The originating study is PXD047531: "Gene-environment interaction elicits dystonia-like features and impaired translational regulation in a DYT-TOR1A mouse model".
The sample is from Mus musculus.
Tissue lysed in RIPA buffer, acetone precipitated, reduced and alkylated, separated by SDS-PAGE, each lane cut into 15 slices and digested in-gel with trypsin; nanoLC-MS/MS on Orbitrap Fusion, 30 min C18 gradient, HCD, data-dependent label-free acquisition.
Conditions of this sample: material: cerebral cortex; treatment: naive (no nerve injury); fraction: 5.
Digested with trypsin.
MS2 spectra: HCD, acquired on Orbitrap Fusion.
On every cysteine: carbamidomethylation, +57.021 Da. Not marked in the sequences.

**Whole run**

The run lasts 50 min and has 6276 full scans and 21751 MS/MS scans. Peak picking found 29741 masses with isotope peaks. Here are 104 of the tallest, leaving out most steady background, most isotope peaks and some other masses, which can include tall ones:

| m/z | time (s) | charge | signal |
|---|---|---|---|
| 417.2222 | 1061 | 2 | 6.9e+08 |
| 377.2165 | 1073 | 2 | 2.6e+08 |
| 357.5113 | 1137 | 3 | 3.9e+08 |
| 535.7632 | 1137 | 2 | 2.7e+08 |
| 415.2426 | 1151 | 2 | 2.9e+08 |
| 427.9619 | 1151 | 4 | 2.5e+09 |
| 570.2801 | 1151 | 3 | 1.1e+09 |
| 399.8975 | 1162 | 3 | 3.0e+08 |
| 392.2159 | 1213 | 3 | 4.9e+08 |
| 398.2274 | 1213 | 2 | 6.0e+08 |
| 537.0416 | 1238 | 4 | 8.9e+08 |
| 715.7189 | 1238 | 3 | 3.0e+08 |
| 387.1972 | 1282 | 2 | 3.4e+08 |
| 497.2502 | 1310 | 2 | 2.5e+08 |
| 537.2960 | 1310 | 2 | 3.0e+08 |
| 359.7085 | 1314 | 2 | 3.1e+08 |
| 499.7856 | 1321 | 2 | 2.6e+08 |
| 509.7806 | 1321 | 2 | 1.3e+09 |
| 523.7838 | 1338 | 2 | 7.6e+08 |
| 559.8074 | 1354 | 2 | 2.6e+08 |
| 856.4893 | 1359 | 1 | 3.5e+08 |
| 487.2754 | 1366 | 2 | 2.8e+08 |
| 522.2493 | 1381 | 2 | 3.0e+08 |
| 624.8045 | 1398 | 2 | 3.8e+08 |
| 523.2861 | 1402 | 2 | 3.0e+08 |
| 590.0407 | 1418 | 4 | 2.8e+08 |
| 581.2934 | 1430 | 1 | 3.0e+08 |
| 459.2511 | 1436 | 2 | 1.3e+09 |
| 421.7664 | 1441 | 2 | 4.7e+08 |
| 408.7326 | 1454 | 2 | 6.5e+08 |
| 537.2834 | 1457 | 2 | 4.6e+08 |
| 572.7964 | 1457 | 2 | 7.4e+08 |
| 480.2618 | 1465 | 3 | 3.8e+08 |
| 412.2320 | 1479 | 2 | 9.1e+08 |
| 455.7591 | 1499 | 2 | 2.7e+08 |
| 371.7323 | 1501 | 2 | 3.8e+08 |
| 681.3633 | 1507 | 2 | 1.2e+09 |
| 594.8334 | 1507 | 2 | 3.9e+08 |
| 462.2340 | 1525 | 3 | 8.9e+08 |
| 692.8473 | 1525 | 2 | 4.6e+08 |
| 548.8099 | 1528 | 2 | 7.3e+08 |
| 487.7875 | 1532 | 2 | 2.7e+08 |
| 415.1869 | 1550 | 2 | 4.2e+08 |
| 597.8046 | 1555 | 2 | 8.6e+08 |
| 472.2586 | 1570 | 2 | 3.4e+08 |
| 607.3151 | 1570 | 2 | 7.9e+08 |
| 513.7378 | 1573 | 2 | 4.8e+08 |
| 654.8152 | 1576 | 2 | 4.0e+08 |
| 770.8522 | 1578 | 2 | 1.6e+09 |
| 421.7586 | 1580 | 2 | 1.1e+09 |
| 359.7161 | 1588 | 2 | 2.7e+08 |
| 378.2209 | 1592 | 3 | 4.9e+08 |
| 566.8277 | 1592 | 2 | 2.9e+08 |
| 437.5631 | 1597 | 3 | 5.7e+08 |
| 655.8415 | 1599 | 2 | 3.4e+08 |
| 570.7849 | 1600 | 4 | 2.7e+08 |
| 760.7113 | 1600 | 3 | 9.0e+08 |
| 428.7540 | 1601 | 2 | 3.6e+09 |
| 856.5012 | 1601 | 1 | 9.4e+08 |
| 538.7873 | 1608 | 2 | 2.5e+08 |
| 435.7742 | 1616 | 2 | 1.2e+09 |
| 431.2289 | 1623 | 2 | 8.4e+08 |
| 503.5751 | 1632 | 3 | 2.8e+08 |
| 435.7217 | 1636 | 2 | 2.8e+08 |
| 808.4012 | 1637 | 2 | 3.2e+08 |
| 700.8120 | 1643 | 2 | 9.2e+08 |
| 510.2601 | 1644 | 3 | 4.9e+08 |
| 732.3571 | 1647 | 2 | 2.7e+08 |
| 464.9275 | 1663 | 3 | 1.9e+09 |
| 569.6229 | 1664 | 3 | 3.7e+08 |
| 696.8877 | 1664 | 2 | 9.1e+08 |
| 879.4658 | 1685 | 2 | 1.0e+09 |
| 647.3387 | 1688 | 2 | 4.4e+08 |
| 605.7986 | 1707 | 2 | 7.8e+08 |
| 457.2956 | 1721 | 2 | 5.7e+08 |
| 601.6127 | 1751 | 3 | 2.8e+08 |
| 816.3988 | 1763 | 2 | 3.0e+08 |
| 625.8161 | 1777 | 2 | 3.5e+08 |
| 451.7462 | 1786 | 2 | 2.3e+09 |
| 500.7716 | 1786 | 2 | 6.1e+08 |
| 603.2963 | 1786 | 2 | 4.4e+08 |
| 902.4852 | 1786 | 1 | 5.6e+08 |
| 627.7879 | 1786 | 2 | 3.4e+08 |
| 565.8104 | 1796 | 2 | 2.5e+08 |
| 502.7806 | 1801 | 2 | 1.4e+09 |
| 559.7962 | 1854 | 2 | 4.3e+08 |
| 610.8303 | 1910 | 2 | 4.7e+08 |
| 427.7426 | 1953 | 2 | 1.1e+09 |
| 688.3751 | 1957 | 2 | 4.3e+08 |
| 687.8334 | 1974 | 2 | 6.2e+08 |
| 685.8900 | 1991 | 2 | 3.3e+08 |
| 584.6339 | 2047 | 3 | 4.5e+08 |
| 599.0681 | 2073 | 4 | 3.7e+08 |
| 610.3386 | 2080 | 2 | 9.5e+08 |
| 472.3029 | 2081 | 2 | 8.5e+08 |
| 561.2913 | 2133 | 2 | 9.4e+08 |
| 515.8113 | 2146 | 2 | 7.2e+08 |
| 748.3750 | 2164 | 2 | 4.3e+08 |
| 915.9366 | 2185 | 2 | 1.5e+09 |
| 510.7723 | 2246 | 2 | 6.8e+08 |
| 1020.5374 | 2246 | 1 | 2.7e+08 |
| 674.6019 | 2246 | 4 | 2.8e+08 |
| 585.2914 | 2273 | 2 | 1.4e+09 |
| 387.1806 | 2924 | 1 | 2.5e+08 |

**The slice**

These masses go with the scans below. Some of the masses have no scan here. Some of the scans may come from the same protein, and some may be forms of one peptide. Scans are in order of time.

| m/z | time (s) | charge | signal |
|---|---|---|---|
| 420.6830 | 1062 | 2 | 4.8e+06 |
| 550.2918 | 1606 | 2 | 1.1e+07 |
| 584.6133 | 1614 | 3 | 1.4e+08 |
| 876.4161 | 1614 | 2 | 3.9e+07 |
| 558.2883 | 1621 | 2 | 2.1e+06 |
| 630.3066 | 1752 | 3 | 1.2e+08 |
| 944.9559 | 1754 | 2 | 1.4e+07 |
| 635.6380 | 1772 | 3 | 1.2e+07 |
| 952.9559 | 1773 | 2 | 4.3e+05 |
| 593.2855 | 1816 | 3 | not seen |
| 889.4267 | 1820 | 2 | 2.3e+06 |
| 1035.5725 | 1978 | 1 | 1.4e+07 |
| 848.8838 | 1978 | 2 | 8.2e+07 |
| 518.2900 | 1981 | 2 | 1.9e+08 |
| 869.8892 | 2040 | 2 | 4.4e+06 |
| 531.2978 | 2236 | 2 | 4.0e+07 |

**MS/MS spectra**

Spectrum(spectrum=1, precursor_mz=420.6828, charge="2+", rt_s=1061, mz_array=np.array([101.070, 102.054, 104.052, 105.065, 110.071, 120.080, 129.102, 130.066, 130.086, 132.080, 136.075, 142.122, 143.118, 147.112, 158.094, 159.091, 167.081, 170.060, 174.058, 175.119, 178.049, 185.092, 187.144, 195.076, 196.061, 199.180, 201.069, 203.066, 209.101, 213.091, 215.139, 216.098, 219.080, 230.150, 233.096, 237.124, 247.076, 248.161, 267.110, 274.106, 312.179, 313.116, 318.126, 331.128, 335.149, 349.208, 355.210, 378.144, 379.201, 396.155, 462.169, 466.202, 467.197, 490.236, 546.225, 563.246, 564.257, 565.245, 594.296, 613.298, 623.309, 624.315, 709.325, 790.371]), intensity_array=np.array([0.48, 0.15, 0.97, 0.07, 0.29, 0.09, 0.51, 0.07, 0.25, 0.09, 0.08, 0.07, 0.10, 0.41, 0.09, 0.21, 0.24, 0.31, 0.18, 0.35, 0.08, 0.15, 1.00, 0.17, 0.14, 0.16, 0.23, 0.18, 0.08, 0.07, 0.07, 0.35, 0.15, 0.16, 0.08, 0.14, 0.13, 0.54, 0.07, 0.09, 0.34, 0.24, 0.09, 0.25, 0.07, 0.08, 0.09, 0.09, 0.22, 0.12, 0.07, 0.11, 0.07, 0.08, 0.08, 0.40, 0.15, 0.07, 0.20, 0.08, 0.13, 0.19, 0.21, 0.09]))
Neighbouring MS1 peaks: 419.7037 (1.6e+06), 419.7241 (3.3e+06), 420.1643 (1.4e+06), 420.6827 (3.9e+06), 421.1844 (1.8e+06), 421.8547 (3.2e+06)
Peptide call: MDSQMTK (prob. 99%)
Explained peaks: [(147.112, "y1"), (248.161, "y2"), (379.201, "y3"), (594.296, "y5"), (709.325, "y6"), (247.076, "b2"), (462.169, "b4"), (129.102, "y1-H2O"), (130.086, "y1-NH3"), (230.150, "y2-H2O"), (490.236, "y4-NH3"), (219.080, "a2"), (313.116, "internal DSQ-H2O"), (331.128, "internal DSQ"), (101.070, "Q immonium"), (104.052, "M immonium")]

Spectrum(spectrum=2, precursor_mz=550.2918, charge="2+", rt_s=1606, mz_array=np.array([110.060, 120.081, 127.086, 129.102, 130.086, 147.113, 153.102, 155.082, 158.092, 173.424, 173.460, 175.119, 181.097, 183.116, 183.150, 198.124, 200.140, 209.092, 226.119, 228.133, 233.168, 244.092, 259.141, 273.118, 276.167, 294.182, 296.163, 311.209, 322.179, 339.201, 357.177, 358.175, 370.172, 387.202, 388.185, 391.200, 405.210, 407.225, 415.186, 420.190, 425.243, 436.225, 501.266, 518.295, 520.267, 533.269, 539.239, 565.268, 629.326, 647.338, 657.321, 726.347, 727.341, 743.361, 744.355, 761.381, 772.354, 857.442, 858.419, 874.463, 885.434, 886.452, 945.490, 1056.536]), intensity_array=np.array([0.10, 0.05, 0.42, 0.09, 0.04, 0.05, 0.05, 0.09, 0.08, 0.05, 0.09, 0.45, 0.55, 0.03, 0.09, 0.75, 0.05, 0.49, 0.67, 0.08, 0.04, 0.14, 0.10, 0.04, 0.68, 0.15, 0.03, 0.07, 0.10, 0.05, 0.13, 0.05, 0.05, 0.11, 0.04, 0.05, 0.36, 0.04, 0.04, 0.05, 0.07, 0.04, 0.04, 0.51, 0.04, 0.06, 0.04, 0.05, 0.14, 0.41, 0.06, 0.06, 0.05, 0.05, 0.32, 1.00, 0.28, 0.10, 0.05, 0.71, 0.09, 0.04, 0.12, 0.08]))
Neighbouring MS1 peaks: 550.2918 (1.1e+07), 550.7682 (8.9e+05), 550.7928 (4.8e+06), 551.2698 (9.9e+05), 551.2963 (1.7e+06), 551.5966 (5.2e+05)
Peptide call: (+26.02)-QALNEIETR (prob. 90%)
Explained peaks: [(175.119, "y1"), (276.167, "y2"), (405.210, "y3"), (518.295, "y4"), (647.338, "y5"), (761.381, "y6"), (874.463, "y7"), (155.082, "b1"), (226.119, "b2"), (339.201, "b3"), (158.092, "y1-NH3"), (259.141, "y2-NH3"), (387.202, "y3-H2O"), (388.185, "y3-NH3"), (501.266, "y4-NH3"), (629.326, "y5-H2O"), (744.355, "y6-NH3"), (857.442, "y7-NH3"), (209.092, "b2-NH3"), (322.179, "b3-NH3"), (436.225, "b4-NH3"), (565.268, "b5-NH3"), (127.086, "a1"), (198.124, "a2"), (311.209, "a3"), (200.140, "internal LN-CO"), (228.133, "internal LN"), (244.092, "internal NE"), (357.177, "internal LNE")]

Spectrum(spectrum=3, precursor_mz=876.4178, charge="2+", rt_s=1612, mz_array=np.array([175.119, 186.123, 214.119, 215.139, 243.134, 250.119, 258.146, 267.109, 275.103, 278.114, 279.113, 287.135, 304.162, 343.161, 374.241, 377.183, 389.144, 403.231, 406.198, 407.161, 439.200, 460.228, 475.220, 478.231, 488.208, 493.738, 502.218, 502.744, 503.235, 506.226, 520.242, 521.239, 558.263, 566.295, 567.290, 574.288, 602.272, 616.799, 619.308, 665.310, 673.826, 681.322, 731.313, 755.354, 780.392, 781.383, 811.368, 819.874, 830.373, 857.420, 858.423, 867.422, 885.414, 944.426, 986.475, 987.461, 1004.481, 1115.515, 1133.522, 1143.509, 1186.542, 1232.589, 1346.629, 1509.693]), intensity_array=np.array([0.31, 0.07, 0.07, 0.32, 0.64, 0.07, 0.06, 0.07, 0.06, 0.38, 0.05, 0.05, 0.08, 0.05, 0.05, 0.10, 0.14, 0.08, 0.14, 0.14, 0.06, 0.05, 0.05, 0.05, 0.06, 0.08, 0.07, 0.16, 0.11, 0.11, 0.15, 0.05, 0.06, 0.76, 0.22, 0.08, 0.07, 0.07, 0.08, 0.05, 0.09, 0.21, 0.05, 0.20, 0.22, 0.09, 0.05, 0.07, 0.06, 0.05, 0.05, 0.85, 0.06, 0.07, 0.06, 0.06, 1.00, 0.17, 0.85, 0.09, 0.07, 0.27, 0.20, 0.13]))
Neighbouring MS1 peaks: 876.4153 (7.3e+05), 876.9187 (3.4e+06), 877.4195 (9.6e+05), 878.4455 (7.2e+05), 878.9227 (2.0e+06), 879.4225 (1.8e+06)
Peptide call: IEYNVEHSVDYVER (prob. 99%)
Explained peaks: [(175.119, "y1"), (304.162, "y2"), (403.231, "y3"), (566.295, "y4"), (681.322, "y5"), (780.392, "y6"), (867.422, "y7"), (1004.481, "y8"), (502.744, "y8^2+"), (1133.522, "y9"), (1232.589, "y10"), (616.799, "y10^2+"), (1346.629, "y11"), (673.826, "y11^2+"), (1509.693, "y12"), (755.354, "y12^2+"), (819.874, "y13^2+"), (243.134, "b2"), (406.198, "b3"), (520.242, "b4"), (619.308, "b5"), (885.414, "b7"), (1186.542, "b10"), (287.135, "y2-NH3"), (986.475, "y8-H2O"), (987.461, "y8-NH3"), (493.738, "y8-H2O^2+"), (1115.515, "y9-H2O"), (558.263, "y9-H2O^2+"), (665.310, "y11-NH3^2+"), (811.368, "y13-NH3^2+"), (215.139, "a2"), (857.420, "a7"), (186.123, "internal NV-CO"), (214.119, "internal NV"), (250.119, "internal YN-CO"), (267.109, "internal EH"), (278.114, "internal YN"), (343.161, "internal NVE"), (377.183, "internal YNV"), (506.226, "internal EYNV"), (858.423, "a7 isotope")]

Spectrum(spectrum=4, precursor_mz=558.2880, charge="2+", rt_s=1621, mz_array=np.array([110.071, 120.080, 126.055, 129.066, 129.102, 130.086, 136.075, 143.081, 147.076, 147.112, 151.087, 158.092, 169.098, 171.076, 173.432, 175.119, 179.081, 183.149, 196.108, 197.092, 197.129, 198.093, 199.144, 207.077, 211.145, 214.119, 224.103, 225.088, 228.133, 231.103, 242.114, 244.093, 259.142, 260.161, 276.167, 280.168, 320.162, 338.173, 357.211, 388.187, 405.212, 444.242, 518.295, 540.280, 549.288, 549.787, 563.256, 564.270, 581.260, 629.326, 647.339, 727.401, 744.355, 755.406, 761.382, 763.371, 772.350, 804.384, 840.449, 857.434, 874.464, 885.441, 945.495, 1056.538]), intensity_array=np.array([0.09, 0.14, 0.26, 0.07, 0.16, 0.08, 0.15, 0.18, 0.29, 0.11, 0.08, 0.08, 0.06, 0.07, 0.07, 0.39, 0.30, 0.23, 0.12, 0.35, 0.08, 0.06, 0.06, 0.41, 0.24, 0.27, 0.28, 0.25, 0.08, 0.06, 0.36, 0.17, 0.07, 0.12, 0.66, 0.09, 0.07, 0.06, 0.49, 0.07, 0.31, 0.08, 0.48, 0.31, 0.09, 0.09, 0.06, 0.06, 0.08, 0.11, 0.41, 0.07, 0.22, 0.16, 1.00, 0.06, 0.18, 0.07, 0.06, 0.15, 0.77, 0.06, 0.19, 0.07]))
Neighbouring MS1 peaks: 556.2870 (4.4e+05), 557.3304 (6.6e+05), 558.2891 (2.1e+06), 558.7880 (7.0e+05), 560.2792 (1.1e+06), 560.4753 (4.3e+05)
Against scan 2, the neutral mass is about 15.99 Da heavier. The peaks in common include that scan's y1, y2, y3, y4, y5, y6 and y7. Moved by the same mass: that scan's b1 to 171.076, b2 to 242.114.
Peptide call: (+42.01)-QALNEIETR (prob. 85%)
Explained peaks: [(175.119, "y1"), (276.167, "y2"), (405.212, "y3"), (518.295, "y4"), (647.339, "y5"), (761.382, "y6"), (874.464, "y7"), (945.495, "y8"), (171.076, "b1"), (242.114, "b2"), (158.092, "y1-NH3"), (259.142, "y2-NH3"), (388.187, "y3-NH3"), (629.326, "y5-H2O"), (744.355, "y6-NH3"), (857.434, "y7-NH3"), (224.103, "b2-H2O"), (225.088, "b2-NH3"), (338.173, "b3-NH3"), (581.260, "b5-NH3"), (143.081, "a1"), (214.119, "a2"), (549.288, "parent-H2O^2+"), (228.133, "internal LN"), (244.093, "internal NE"), (549.787, "parent-H2O^2+ isotope")]

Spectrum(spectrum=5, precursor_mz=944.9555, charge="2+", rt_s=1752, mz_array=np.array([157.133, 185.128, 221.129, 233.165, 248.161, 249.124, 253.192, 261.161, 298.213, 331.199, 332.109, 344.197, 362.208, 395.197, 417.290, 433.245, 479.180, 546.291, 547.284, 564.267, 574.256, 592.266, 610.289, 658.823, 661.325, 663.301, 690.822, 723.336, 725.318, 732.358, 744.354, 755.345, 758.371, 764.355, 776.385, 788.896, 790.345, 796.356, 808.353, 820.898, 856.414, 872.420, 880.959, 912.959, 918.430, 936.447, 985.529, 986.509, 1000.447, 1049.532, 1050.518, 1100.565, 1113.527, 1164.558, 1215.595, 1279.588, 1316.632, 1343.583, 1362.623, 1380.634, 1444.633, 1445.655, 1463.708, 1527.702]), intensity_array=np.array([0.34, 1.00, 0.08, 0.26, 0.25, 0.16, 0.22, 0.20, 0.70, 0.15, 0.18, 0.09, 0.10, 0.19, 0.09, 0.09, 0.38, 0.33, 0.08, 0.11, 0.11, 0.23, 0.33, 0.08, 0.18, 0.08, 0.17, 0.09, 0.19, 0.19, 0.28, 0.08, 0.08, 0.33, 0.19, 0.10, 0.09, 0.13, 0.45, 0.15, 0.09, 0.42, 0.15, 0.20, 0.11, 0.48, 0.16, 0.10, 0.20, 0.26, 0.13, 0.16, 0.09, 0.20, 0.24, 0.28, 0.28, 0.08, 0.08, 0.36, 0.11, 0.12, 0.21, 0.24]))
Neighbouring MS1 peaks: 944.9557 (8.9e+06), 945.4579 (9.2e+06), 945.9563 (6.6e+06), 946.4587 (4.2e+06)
Peptide call: LAIFTDDIKM(+15.99)DSQM(+15.99)TK (prob. 99%)
Explained peaks: [(248.161, "y2"), (395.197, "y3"), (610.289, "y5"), (725.318, "y6"), (1000.447, "y8"), (1113.527, "y9"), (1343.583, "y11"), (1444.633, "y12"), (796.356, "y13^2+"), (185.128, "b2"), (298.213, "b3"), (776.385, "b7"), (331.199, "y3-CH4SO"), (546.291, "y5-CH4SO"), (808.353, "y7-CH4SO"), (1049.532, "y9-CH4SO"), (1164.558, "y10-CH4SO"), (1279.588, "y11-CH4SO"), (1380.634, "y12-CH4SO"), (1527.702, "y13-CH4SO"), (764.355, "y13-CH4SO^2+"), (758.371, "b7-H2O"), (157.133, "a2"), (912.959, "parent-CH4SO^2+"), (936.447, "parent-NH3^2+"), (332.109, "internal TDD"), (344.197, "internal IFT-H2O"), (362.208, "internal IFT"), (433.245, "internal AIFT"), (479.180, "internal FTDD")]

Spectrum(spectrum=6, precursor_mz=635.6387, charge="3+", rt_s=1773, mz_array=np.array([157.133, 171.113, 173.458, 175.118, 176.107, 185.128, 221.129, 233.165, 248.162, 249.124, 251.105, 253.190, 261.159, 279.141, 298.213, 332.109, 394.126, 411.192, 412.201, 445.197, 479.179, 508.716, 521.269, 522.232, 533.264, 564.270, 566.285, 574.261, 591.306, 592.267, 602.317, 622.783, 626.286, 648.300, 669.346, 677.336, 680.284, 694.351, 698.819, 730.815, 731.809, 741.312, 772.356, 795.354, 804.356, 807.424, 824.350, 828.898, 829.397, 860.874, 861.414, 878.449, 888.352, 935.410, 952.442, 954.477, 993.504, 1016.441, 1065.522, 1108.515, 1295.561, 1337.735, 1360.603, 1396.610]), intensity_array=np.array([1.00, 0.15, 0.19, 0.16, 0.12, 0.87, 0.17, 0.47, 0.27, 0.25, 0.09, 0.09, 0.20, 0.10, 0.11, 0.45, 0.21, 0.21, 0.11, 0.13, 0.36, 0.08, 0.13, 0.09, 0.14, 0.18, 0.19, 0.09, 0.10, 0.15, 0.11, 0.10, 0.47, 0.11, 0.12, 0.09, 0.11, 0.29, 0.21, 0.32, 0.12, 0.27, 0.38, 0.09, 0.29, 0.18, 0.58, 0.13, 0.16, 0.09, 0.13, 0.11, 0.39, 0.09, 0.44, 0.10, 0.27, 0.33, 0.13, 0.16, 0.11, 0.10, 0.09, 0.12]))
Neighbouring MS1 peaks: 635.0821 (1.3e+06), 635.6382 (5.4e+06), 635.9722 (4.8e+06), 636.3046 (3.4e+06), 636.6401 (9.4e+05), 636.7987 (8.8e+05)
Relative to scan 5, this peptide measures about 16.00 Da heavier. The peaks in common include that scan's b2, b3 and y2. Shifted by that mass, divided by the ion's charge: scan 5's y3 to 411.192, y5 to 626.286, y6 to 741.312, y8 to 1016.441, y13^2+ to 804.356.
Peptide call: LAIFTDDIKM(+15.99)DSQM(+31.99)TK (prob. 90%)
Explained peaks: [(248.162, "y2"), (411.192, "y3"), (626.286, "y5"), (741.312, "y6"), (888.352, "y7"), (1016.441, "y8"), (508.716, "y8^2+"), (622.783, "y10^2+"), (680.284, "y11^2+"), (730.815, "y12^2+"), (804.356, "y13^2+"), (185.128, "b2"), (298.213, "b3"), (522.232, "y4-NH3"), (824.350, "y7-CH4SO"), (952.442, "y8-CH4SO"), (1065.522, "y9-CH4SO"), (698.819, "y12-CH4SO^2+"), (772.356, "y13-CH4SO^2+"), (795.354, "y13-H2O^2+"), (157.133, "a2"), (332.109, "internal TDD"), (445.197, "internal TDDI"), (479.179, "internal FTDD")]

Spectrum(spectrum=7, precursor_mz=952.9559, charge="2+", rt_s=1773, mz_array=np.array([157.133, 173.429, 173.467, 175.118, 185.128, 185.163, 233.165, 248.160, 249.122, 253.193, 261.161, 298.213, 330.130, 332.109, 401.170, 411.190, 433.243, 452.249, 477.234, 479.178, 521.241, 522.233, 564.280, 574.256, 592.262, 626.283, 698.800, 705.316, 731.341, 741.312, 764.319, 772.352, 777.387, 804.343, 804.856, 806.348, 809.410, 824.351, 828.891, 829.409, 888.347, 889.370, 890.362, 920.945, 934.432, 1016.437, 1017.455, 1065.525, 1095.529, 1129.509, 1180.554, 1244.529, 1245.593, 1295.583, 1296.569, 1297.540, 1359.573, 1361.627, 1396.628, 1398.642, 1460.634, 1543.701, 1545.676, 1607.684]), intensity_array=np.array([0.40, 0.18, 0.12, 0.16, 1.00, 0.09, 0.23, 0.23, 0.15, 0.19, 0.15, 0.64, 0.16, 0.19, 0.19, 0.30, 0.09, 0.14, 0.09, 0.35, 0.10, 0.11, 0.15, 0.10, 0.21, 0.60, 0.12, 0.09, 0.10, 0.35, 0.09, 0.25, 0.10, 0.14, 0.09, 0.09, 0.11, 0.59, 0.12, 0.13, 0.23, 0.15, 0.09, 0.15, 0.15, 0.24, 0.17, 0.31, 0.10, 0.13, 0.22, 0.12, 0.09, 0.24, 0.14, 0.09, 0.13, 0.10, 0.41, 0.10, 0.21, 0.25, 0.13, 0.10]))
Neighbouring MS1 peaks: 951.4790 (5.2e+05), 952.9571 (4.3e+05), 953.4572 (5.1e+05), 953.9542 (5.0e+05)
The same neutral mass as scan 6, in a different charge state and at about the same time. The peaks in common include scan 6's b3, y2, y3, y5, y6, y7, y8 and y13^2+.
Peptide call: LAIFTDDIKM(+15.99)DSQM(+31.99)TK (prob. 90%)
Explained peaks: [(248.160, "y2"), (411.190, "y3"), (626.283, "y5"), (741.312, "y6"), (888.347, "y7"), (1016.437, "y8"), (1129.509, "y9"), (1244.529, "y10"), (1359.573, "y11"), (1460.634, "y12"), (1607.684, "y13"), (804.343, "y13^2+"), (185.128, "b2"), (298.213, "b3"), (521.241, "y4-H2O"), (522.233, "y4-NH3"), (1065.525, "y9-CH4SO"), (1180.554, "y10-CH4SO"), (1295.583, "y11-CH4SO"), (1396.628, "y12-CH4SO"), (1543.701, "y13-CH4SO"), (772.352, "y13-CH4SO^2+"), (157.133, "a2"), (332.109, "internal TDD"), (433.243, "internal AIFT"), (477.234, "internal IFTD"), (479.178, "internal FTDD")]

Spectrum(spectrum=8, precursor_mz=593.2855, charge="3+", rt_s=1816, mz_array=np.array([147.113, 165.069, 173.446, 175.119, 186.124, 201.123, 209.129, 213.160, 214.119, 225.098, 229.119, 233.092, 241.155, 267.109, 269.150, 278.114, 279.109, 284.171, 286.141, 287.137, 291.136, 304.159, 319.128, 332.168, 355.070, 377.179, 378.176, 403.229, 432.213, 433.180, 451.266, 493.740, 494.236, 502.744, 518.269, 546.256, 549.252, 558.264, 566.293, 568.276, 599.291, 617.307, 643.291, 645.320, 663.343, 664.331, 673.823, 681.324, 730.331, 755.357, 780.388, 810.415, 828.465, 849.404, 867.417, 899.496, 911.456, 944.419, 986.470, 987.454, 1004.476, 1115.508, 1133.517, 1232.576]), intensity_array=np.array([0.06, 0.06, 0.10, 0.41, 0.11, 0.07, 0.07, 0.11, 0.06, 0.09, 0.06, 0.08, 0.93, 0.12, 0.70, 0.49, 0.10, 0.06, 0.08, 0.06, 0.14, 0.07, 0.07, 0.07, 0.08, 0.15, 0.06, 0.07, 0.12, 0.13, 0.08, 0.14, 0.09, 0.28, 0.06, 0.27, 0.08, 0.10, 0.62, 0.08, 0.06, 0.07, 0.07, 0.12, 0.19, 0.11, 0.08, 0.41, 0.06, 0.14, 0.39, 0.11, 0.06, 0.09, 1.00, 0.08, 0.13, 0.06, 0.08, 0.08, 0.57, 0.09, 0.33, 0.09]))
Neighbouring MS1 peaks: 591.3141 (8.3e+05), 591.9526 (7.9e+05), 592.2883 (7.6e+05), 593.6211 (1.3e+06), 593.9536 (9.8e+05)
Compared with scan 3, the neutral mass is about 26.01 Da heavier. Shared peaks include scan 3's y6, y7, y8, y8^2+, y9, y10, y11^2+ and y12^2+. Moved by the same mass: that scan's b2 to 269.150, b3 to 432.213, b4 to 546.256, b5 to 645.320.
Peptide call: (+26.02)-IEYNVEHSVDYVER (prob. 90%)
Explained peaks: [(175.119, "y1"), (304.159, "y2"), (403.229, "y3"), (566.293, "y4"), (681.324, "y5"), (780.388, "y6"), (867.417, "y7"), (1004.476, "y8"), (502.744, "y8^2+"), (1133.517, "y9"), (1232.576, "y10"), (673.823, "y11^2+"), (755.357, "y12^2+"), (269.150, "b2"), (432.213, "b3"), (546.256, "b4"), (645.320, "b5"), (287.137, "y2-NH3"), (849.404, "y7-H2O"), (986.470, "y8-H2O"), (987.454, "y8-NH3"), (493.740, "y8-H2O^2+"), (494.236, "y8-NH3^2+"), (1115.508, "y9-H2O"), (558.264, "y9-H2O^2+"), (241.155, "a2"), (186.124, "internal NV-CO"), (201.123, "internal VE-CO"), (214.119, "internal NV"), (225.098, "internal HS"), (229.119, "internal VE"), (267.109, "internal EH"), (278.114, "internal YN"), (377.179, "internal YNV")]

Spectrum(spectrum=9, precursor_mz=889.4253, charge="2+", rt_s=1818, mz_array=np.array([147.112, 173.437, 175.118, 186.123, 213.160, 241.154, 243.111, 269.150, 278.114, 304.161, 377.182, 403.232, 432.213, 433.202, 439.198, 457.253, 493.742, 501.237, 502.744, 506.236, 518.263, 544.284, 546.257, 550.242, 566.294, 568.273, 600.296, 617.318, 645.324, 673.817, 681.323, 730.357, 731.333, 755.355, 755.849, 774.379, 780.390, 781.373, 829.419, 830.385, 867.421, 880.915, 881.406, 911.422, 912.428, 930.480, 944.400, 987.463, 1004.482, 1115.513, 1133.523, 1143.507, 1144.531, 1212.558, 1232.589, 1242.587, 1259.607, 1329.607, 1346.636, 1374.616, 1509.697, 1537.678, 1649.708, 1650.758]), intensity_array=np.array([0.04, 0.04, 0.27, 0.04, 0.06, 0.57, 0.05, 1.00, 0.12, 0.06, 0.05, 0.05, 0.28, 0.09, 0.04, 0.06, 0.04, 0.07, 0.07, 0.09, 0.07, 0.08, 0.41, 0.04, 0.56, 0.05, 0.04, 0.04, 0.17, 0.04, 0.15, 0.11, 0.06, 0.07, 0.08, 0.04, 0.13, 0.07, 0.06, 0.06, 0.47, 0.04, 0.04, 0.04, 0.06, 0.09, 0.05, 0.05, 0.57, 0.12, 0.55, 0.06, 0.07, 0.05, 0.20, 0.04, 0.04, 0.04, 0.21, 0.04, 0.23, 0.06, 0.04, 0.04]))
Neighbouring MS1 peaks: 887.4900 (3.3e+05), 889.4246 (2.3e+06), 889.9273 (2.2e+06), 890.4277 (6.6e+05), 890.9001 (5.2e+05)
Same neutral mass as scan 8, at another charge and at about the same time. Recurring here: that scan's y6, y7, y8, y8^2+, y9, y10, y11^2+ and y12^2+.
Peptide call: (+26.02)-IEYNVEHSVDYVER (prob. 90%)
Explained peaks: [(175.118, "y1"), (304.161, "y2"), (403.232, "y3"), (566.294, "y4"), (681.323, "y5"), (780.390, "y6"), (867.421, "y7"), (1004.482, "y8"), (502.744, "y8^2+"), (1133.523, "y9"), (1232.589, "y10"), (1346.636, "y11"), (673.817, "y11^2+"), (1509.697, "y12"), (755.355, "y12^2+"), (269.150, "b2"), (432.213, "b3"), (546.257, "b4"), (645.324, "b5"), (911.422, "b7"), (1212.558, "b10"), (987.463, "y8-NH3"), (493.742, "y8-H2O^2+"), (1115.513, "y9-H2O"), (1329.607, "y11-NH3"), (241.154, "a2"), (518.263, "a4"), (880.915, "parent-NH3^2+"), (278.114, "internal YN"), (377.182, "internal YNV")]

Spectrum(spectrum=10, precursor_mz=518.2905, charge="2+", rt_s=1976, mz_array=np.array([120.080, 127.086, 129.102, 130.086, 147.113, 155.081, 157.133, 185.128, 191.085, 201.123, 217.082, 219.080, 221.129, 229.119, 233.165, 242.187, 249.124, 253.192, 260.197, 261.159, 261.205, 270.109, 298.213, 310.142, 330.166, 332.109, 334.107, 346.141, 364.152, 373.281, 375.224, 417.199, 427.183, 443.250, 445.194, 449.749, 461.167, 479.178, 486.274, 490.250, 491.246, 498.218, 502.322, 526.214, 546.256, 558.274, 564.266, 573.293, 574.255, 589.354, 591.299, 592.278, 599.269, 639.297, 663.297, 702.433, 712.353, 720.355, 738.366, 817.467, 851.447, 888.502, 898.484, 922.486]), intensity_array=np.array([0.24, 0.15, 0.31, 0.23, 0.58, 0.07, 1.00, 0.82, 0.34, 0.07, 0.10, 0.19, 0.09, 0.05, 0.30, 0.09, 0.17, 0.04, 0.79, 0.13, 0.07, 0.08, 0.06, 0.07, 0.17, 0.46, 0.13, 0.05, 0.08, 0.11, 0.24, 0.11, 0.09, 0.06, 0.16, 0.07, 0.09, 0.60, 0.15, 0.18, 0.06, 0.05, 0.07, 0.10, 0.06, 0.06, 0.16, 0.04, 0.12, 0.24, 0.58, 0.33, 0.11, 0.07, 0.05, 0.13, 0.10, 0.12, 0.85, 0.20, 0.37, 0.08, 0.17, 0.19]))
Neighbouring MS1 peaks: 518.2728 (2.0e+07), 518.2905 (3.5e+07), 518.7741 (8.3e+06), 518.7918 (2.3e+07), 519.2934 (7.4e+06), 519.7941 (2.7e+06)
Relative to scan 5, the neutral mass is about 853.33 Da lighter. Recurring here: scan 5's b2 and b3. Shifted by that mass: that scan's y8 to 147.113 (y1 here), y9 to 260.197 (y2 here), y11 to 490.250 (y4 here), y12 to 591.299 (y5 here).
Peptide call: LAIFTDDIK (prob. 99%)
Explained peaks: [(147.113, "y1"), (260.197, "y2"), (375.224, "y3"), (490.250, "y4"), (591.299, "y5"), (738.366, "y6"), (851.447, "y7"), (922.486, "y8"), (185.128, "b2"), (298.213, "b3"), (129.102, "y1-H2O"), (130.086, "y1-NH3"), (242.187, "y2-H2O"), (573.293, "y5-H2O"), (720.355, "y6-H2O"), (157.133, "a2"), (201.123, "internal DI-CO"), (217.082, "internal TD"), (221.129, "internal FT-CO"), (229.119, "internal DI"), (233.165, "internal IF-CO"), (249.124, "internal FT"), (261.159, "internal IF"), (332.109, "internal TDD"), (346.141, "internal FTD-H2O"), (364.152, "internal FTD"), (445.194, "internal TDDI"), (479.178, "internal FTDD"), (120.080, "F immonium")]
Probably co-isolated: M(+15.99)ADLSELLK [z=2] - b2 219.080, b3 334.107, y3 373.281, y4 502.322, y5 589.354, y6 702.433, y7 817.467, y8 888.502

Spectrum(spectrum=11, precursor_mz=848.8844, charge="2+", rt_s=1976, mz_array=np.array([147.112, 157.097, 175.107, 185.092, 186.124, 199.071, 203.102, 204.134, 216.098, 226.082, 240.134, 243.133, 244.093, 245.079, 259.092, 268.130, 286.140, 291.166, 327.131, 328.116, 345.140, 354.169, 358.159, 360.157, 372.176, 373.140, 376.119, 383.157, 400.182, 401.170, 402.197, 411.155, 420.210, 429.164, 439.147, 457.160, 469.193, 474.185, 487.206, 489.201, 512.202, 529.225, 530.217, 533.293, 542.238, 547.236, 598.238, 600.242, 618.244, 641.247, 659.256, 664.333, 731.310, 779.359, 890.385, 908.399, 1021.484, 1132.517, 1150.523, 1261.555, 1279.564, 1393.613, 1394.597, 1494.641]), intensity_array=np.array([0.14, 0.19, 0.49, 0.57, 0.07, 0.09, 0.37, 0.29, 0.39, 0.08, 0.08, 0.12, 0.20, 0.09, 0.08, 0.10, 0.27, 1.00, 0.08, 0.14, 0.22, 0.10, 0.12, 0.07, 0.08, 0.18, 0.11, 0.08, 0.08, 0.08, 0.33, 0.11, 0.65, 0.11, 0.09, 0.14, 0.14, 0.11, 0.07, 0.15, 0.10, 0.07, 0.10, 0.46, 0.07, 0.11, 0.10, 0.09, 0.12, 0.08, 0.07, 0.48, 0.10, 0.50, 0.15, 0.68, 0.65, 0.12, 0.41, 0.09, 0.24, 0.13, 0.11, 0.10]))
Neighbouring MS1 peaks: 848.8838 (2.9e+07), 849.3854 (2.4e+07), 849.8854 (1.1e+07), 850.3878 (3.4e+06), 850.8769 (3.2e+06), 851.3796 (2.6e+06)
Peptide call: TTTNEELEDMLESGK (prob. 99%)
Explained peaks: [(147.112, "y1"), (204.134, "y2"), (291.166, "y3"), (420.210, "y4"), (533.293, "y5"), (664.333, "y6"), (779.359, "y7"), (908.399, "y8"), (1021.484, "y9"), (1150.523, "y10"), (1279.564, "y11"), (1393.613, "y12"), (203.102, "b2"), (547.236, "b5"), (186.124, "y2-H2O"), (402.197, "y4-H2O"), (890.385, "y8-H2O"), (1132.517, "y10-H2O"), (1261.555, "y11-H2O"), (185.092, "b2-H2O"), (286.140, "b3-H2O"), (400.182, "b4-H2O"), (401.170, "b4-NH3"), (529.225, "b5-H2O"), (659.256, "b6-NH3"), (175.107, "a2"), (216.098, "internal TN"), (226.082, "internal NE-H2O"), (243.133, "internal EL"), (244.093, "internal NE"), (259.092, "internal EE"), (327.131, "internal TNE-H2O"), (345.140, "internal TNE"), (358.159, "internal LED"), (360.157, "internal DML"), (372.176, "internal EEL"), (376.119, "internal EDM"), (474.185, "internal TNEE"), (487.206, "internal ELED"), (489.201, "internal LEDM")]

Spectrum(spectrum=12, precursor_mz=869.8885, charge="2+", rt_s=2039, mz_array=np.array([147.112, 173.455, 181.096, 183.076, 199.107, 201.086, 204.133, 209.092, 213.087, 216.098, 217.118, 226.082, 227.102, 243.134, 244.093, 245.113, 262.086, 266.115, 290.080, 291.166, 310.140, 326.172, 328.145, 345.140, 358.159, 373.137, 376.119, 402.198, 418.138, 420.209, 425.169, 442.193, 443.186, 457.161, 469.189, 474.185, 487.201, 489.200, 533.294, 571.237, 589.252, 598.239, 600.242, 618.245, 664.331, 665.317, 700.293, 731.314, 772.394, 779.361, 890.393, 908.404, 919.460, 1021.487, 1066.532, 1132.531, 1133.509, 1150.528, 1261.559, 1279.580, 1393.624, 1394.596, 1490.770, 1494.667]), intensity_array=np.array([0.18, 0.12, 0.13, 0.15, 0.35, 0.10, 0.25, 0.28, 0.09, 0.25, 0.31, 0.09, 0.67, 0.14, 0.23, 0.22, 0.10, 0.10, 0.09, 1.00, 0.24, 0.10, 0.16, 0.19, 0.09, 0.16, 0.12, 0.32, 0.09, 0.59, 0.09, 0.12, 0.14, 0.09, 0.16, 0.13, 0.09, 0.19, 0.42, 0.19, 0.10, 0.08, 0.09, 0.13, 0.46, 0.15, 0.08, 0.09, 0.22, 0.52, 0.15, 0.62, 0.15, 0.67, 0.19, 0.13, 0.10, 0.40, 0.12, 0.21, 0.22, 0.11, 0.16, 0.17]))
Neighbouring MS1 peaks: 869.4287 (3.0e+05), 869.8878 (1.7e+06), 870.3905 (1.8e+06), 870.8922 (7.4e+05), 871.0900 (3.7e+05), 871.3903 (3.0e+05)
Against scan 11, the neutral mass is about 42.01 Da heavier. Shared peaks include scan 11's y5, y6, y7, y8, y9, y10, y11 and y12. Moved by the same mass: that scan's b2 to 245.113, b5 to 589.252.
Peptide call: (+42.01)-TTTNEELEDMLESGK (prob. 80%)
Explained peaks: [(147.112, "y1"), (204.133, "y2"), (291.166, "y3"), (420.209, "y4"), (533.294, "y5"), (664.331, "y6"), (779.361, "y7"), (908.404, "y8"), (1021.487, "y9"), (1150.528, "y10"), (1279.580, "y11"), (1393.624, "y12"), (1494.667, "y13"), (245.113, "b2"), (589.252, "b5"), (402.198, "y4-H2O"), (890.393, "y8-H2O"), (1132.531, "y10-H2O"), (1133.509, "y10-NH3"), (1261.559, "y11-H2O"), (227.102, "b2-H2O"), (328.145, "b3-H2O"), (442.193, "b4-H2O"), (571.237, "b5-H2O"), (217.118, "a2"), (216.098, "internal TN"), (226.082, "internal NE-H2O"), (243.134, "internal EL"), (244.093, "internal NE"), (345.140, "internal TNE"), (358.159, "internal LED"), (373.137, "internal NEE"), (376.119, "internal EDM"), (474.185, "internal TNEE"), (487.201, "internal ELED"), (489.200, "internal LEDM")]

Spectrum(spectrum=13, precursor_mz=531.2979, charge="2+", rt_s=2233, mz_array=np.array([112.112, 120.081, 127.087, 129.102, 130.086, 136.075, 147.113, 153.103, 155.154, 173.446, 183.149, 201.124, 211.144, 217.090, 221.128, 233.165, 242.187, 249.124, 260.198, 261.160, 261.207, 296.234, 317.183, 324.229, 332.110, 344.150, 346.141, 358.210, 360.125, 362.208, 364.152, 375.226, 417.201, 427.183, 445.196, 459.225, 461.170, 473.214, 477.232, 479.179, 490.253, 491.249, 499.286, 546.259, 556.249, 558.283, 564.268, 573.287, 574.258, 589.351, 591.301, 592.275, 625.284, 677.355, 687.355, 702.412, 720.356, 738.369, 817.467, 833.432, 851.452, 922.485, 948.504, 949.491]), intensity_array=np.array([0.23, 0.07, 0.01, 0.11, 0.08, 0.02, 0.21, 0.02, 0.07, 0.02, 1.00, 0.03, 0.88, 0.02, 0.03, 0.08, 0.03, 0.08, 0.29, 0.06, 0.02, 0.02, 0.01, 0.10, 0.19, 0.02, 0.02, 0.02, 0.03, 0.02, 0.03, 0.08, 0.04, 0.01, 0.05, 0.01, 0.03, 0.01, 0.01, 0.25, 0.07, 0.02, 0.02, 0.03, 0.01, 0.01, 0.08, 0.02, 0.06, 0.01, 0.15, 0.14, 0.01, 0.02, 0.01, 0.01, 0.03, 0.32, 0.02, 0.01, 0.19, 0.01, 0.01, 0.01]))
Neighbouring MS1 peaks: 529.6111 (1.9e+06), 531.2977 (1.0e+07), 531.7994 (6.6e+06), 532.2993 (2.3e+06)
Against scan 10, this peptide measures about 26.01 Da heavier. The peaks in common include scan 10's y1, y2, y3, y4, y5, y6, y7 and y8. Moved by the same mass: that scan's b2 to 211.144, b3 to 324.229.
Peptide call: (+26.02)-LAIFTDDIK (prob. 80%)
Explained peaks: [(147.113, "y1"), (260.198, "y2"), (375.226, "y3"), (490.253, "y4"), (591.301, "y5"), (738.369, "y6"), (851.452, "y7"), (922.485, "y8"), (211.144, "b2"), (324.229, "b3"), (129.102, "y1-H2O"), (130.086, "y1-NH3"), (242.187, "y2-H2O"), (573.287, "y5-H2O"), (720.356, "y6-H2O"), (833.432, "y7-H2O"), (112.112, "a1"), (183.149, "a2"), (296.234, "a3"), (221.128, "internal FT-CO"), (233.165, "internal IF-CO"), (249.124, "internal FT"), (261.160, "internal IF"), (332.110, "internal TDD"), (346.141, "internal FTD-H2O"), (362.208, "internal IFT"), (364.152, "internal FTD"), (445.196, "internal TDDI"), (479.179, "internal FTDD"), (120.081, "F immonium")]

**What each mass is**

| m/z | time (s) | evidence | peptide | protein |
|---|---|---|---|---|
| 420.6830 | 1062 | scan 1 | MDSQMTK | Stx1b |
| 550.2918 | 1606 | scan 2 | (+26.02)-QALNEIETR | Stx1b |
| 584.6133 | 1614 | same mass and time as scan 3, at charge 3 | IEYNVEHSVDYVER | Stx1b |
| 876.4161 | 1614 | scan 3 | IEYNVEHSVDYVER | Stx1b |
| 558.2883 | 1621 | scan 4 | (+42.01)-QALNEIETR | Stx1b |
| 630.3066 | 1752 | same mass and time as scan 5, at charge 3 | LAIFTDDIKM(+15.99)DSQM(+15.99)TK | Stx1b |
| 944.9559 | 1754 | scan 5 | LAIFTDDIKM(+15.99)DSQM(+15.99)TK | Stx1b |
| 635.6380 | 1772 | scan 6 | LAIFTDDIKM(+15.99)DSQM(+31.99)TK | Stx1b |
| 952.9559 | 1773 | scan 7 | LAIFTDDIKM(+15.99)DSQM(+31.99)TK | Stx1b |
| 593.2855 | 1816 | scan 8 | (+26.02)-IEYNVEHSVDYVER | Stx1b |
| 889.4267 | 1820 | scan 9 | (+26.02)-IEYNVEHSVDYVER | Stx1b |
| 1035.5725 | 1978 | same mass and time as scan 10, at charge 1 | LAIFTDDIK | Stx1b |
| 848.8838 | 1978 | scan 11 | TTTNEELEDMLESGK | Stx1b |
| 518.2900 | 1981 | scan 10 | LAIFTDDIK | Stx1b |
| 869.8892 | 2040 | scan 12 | (+42.01)-TTTNEELEDMLESGK (uncertain) | Stx1b, if the peptide is right |
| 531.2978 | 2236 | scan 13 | (+26.02)-LAIFTDDIK (uncertain) | Stx1b, if the peptide is right |

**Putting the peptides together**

- Scans 1, 2, 3, 4, 5, 6, 7, 8, 9, 10 and 11: 6 peptides of Syntaxin-1B (Stx1b, P61264). These scans cover residues 158-197 and 232-245 of its 288 residues. Scans 12 and 13 may belong here too.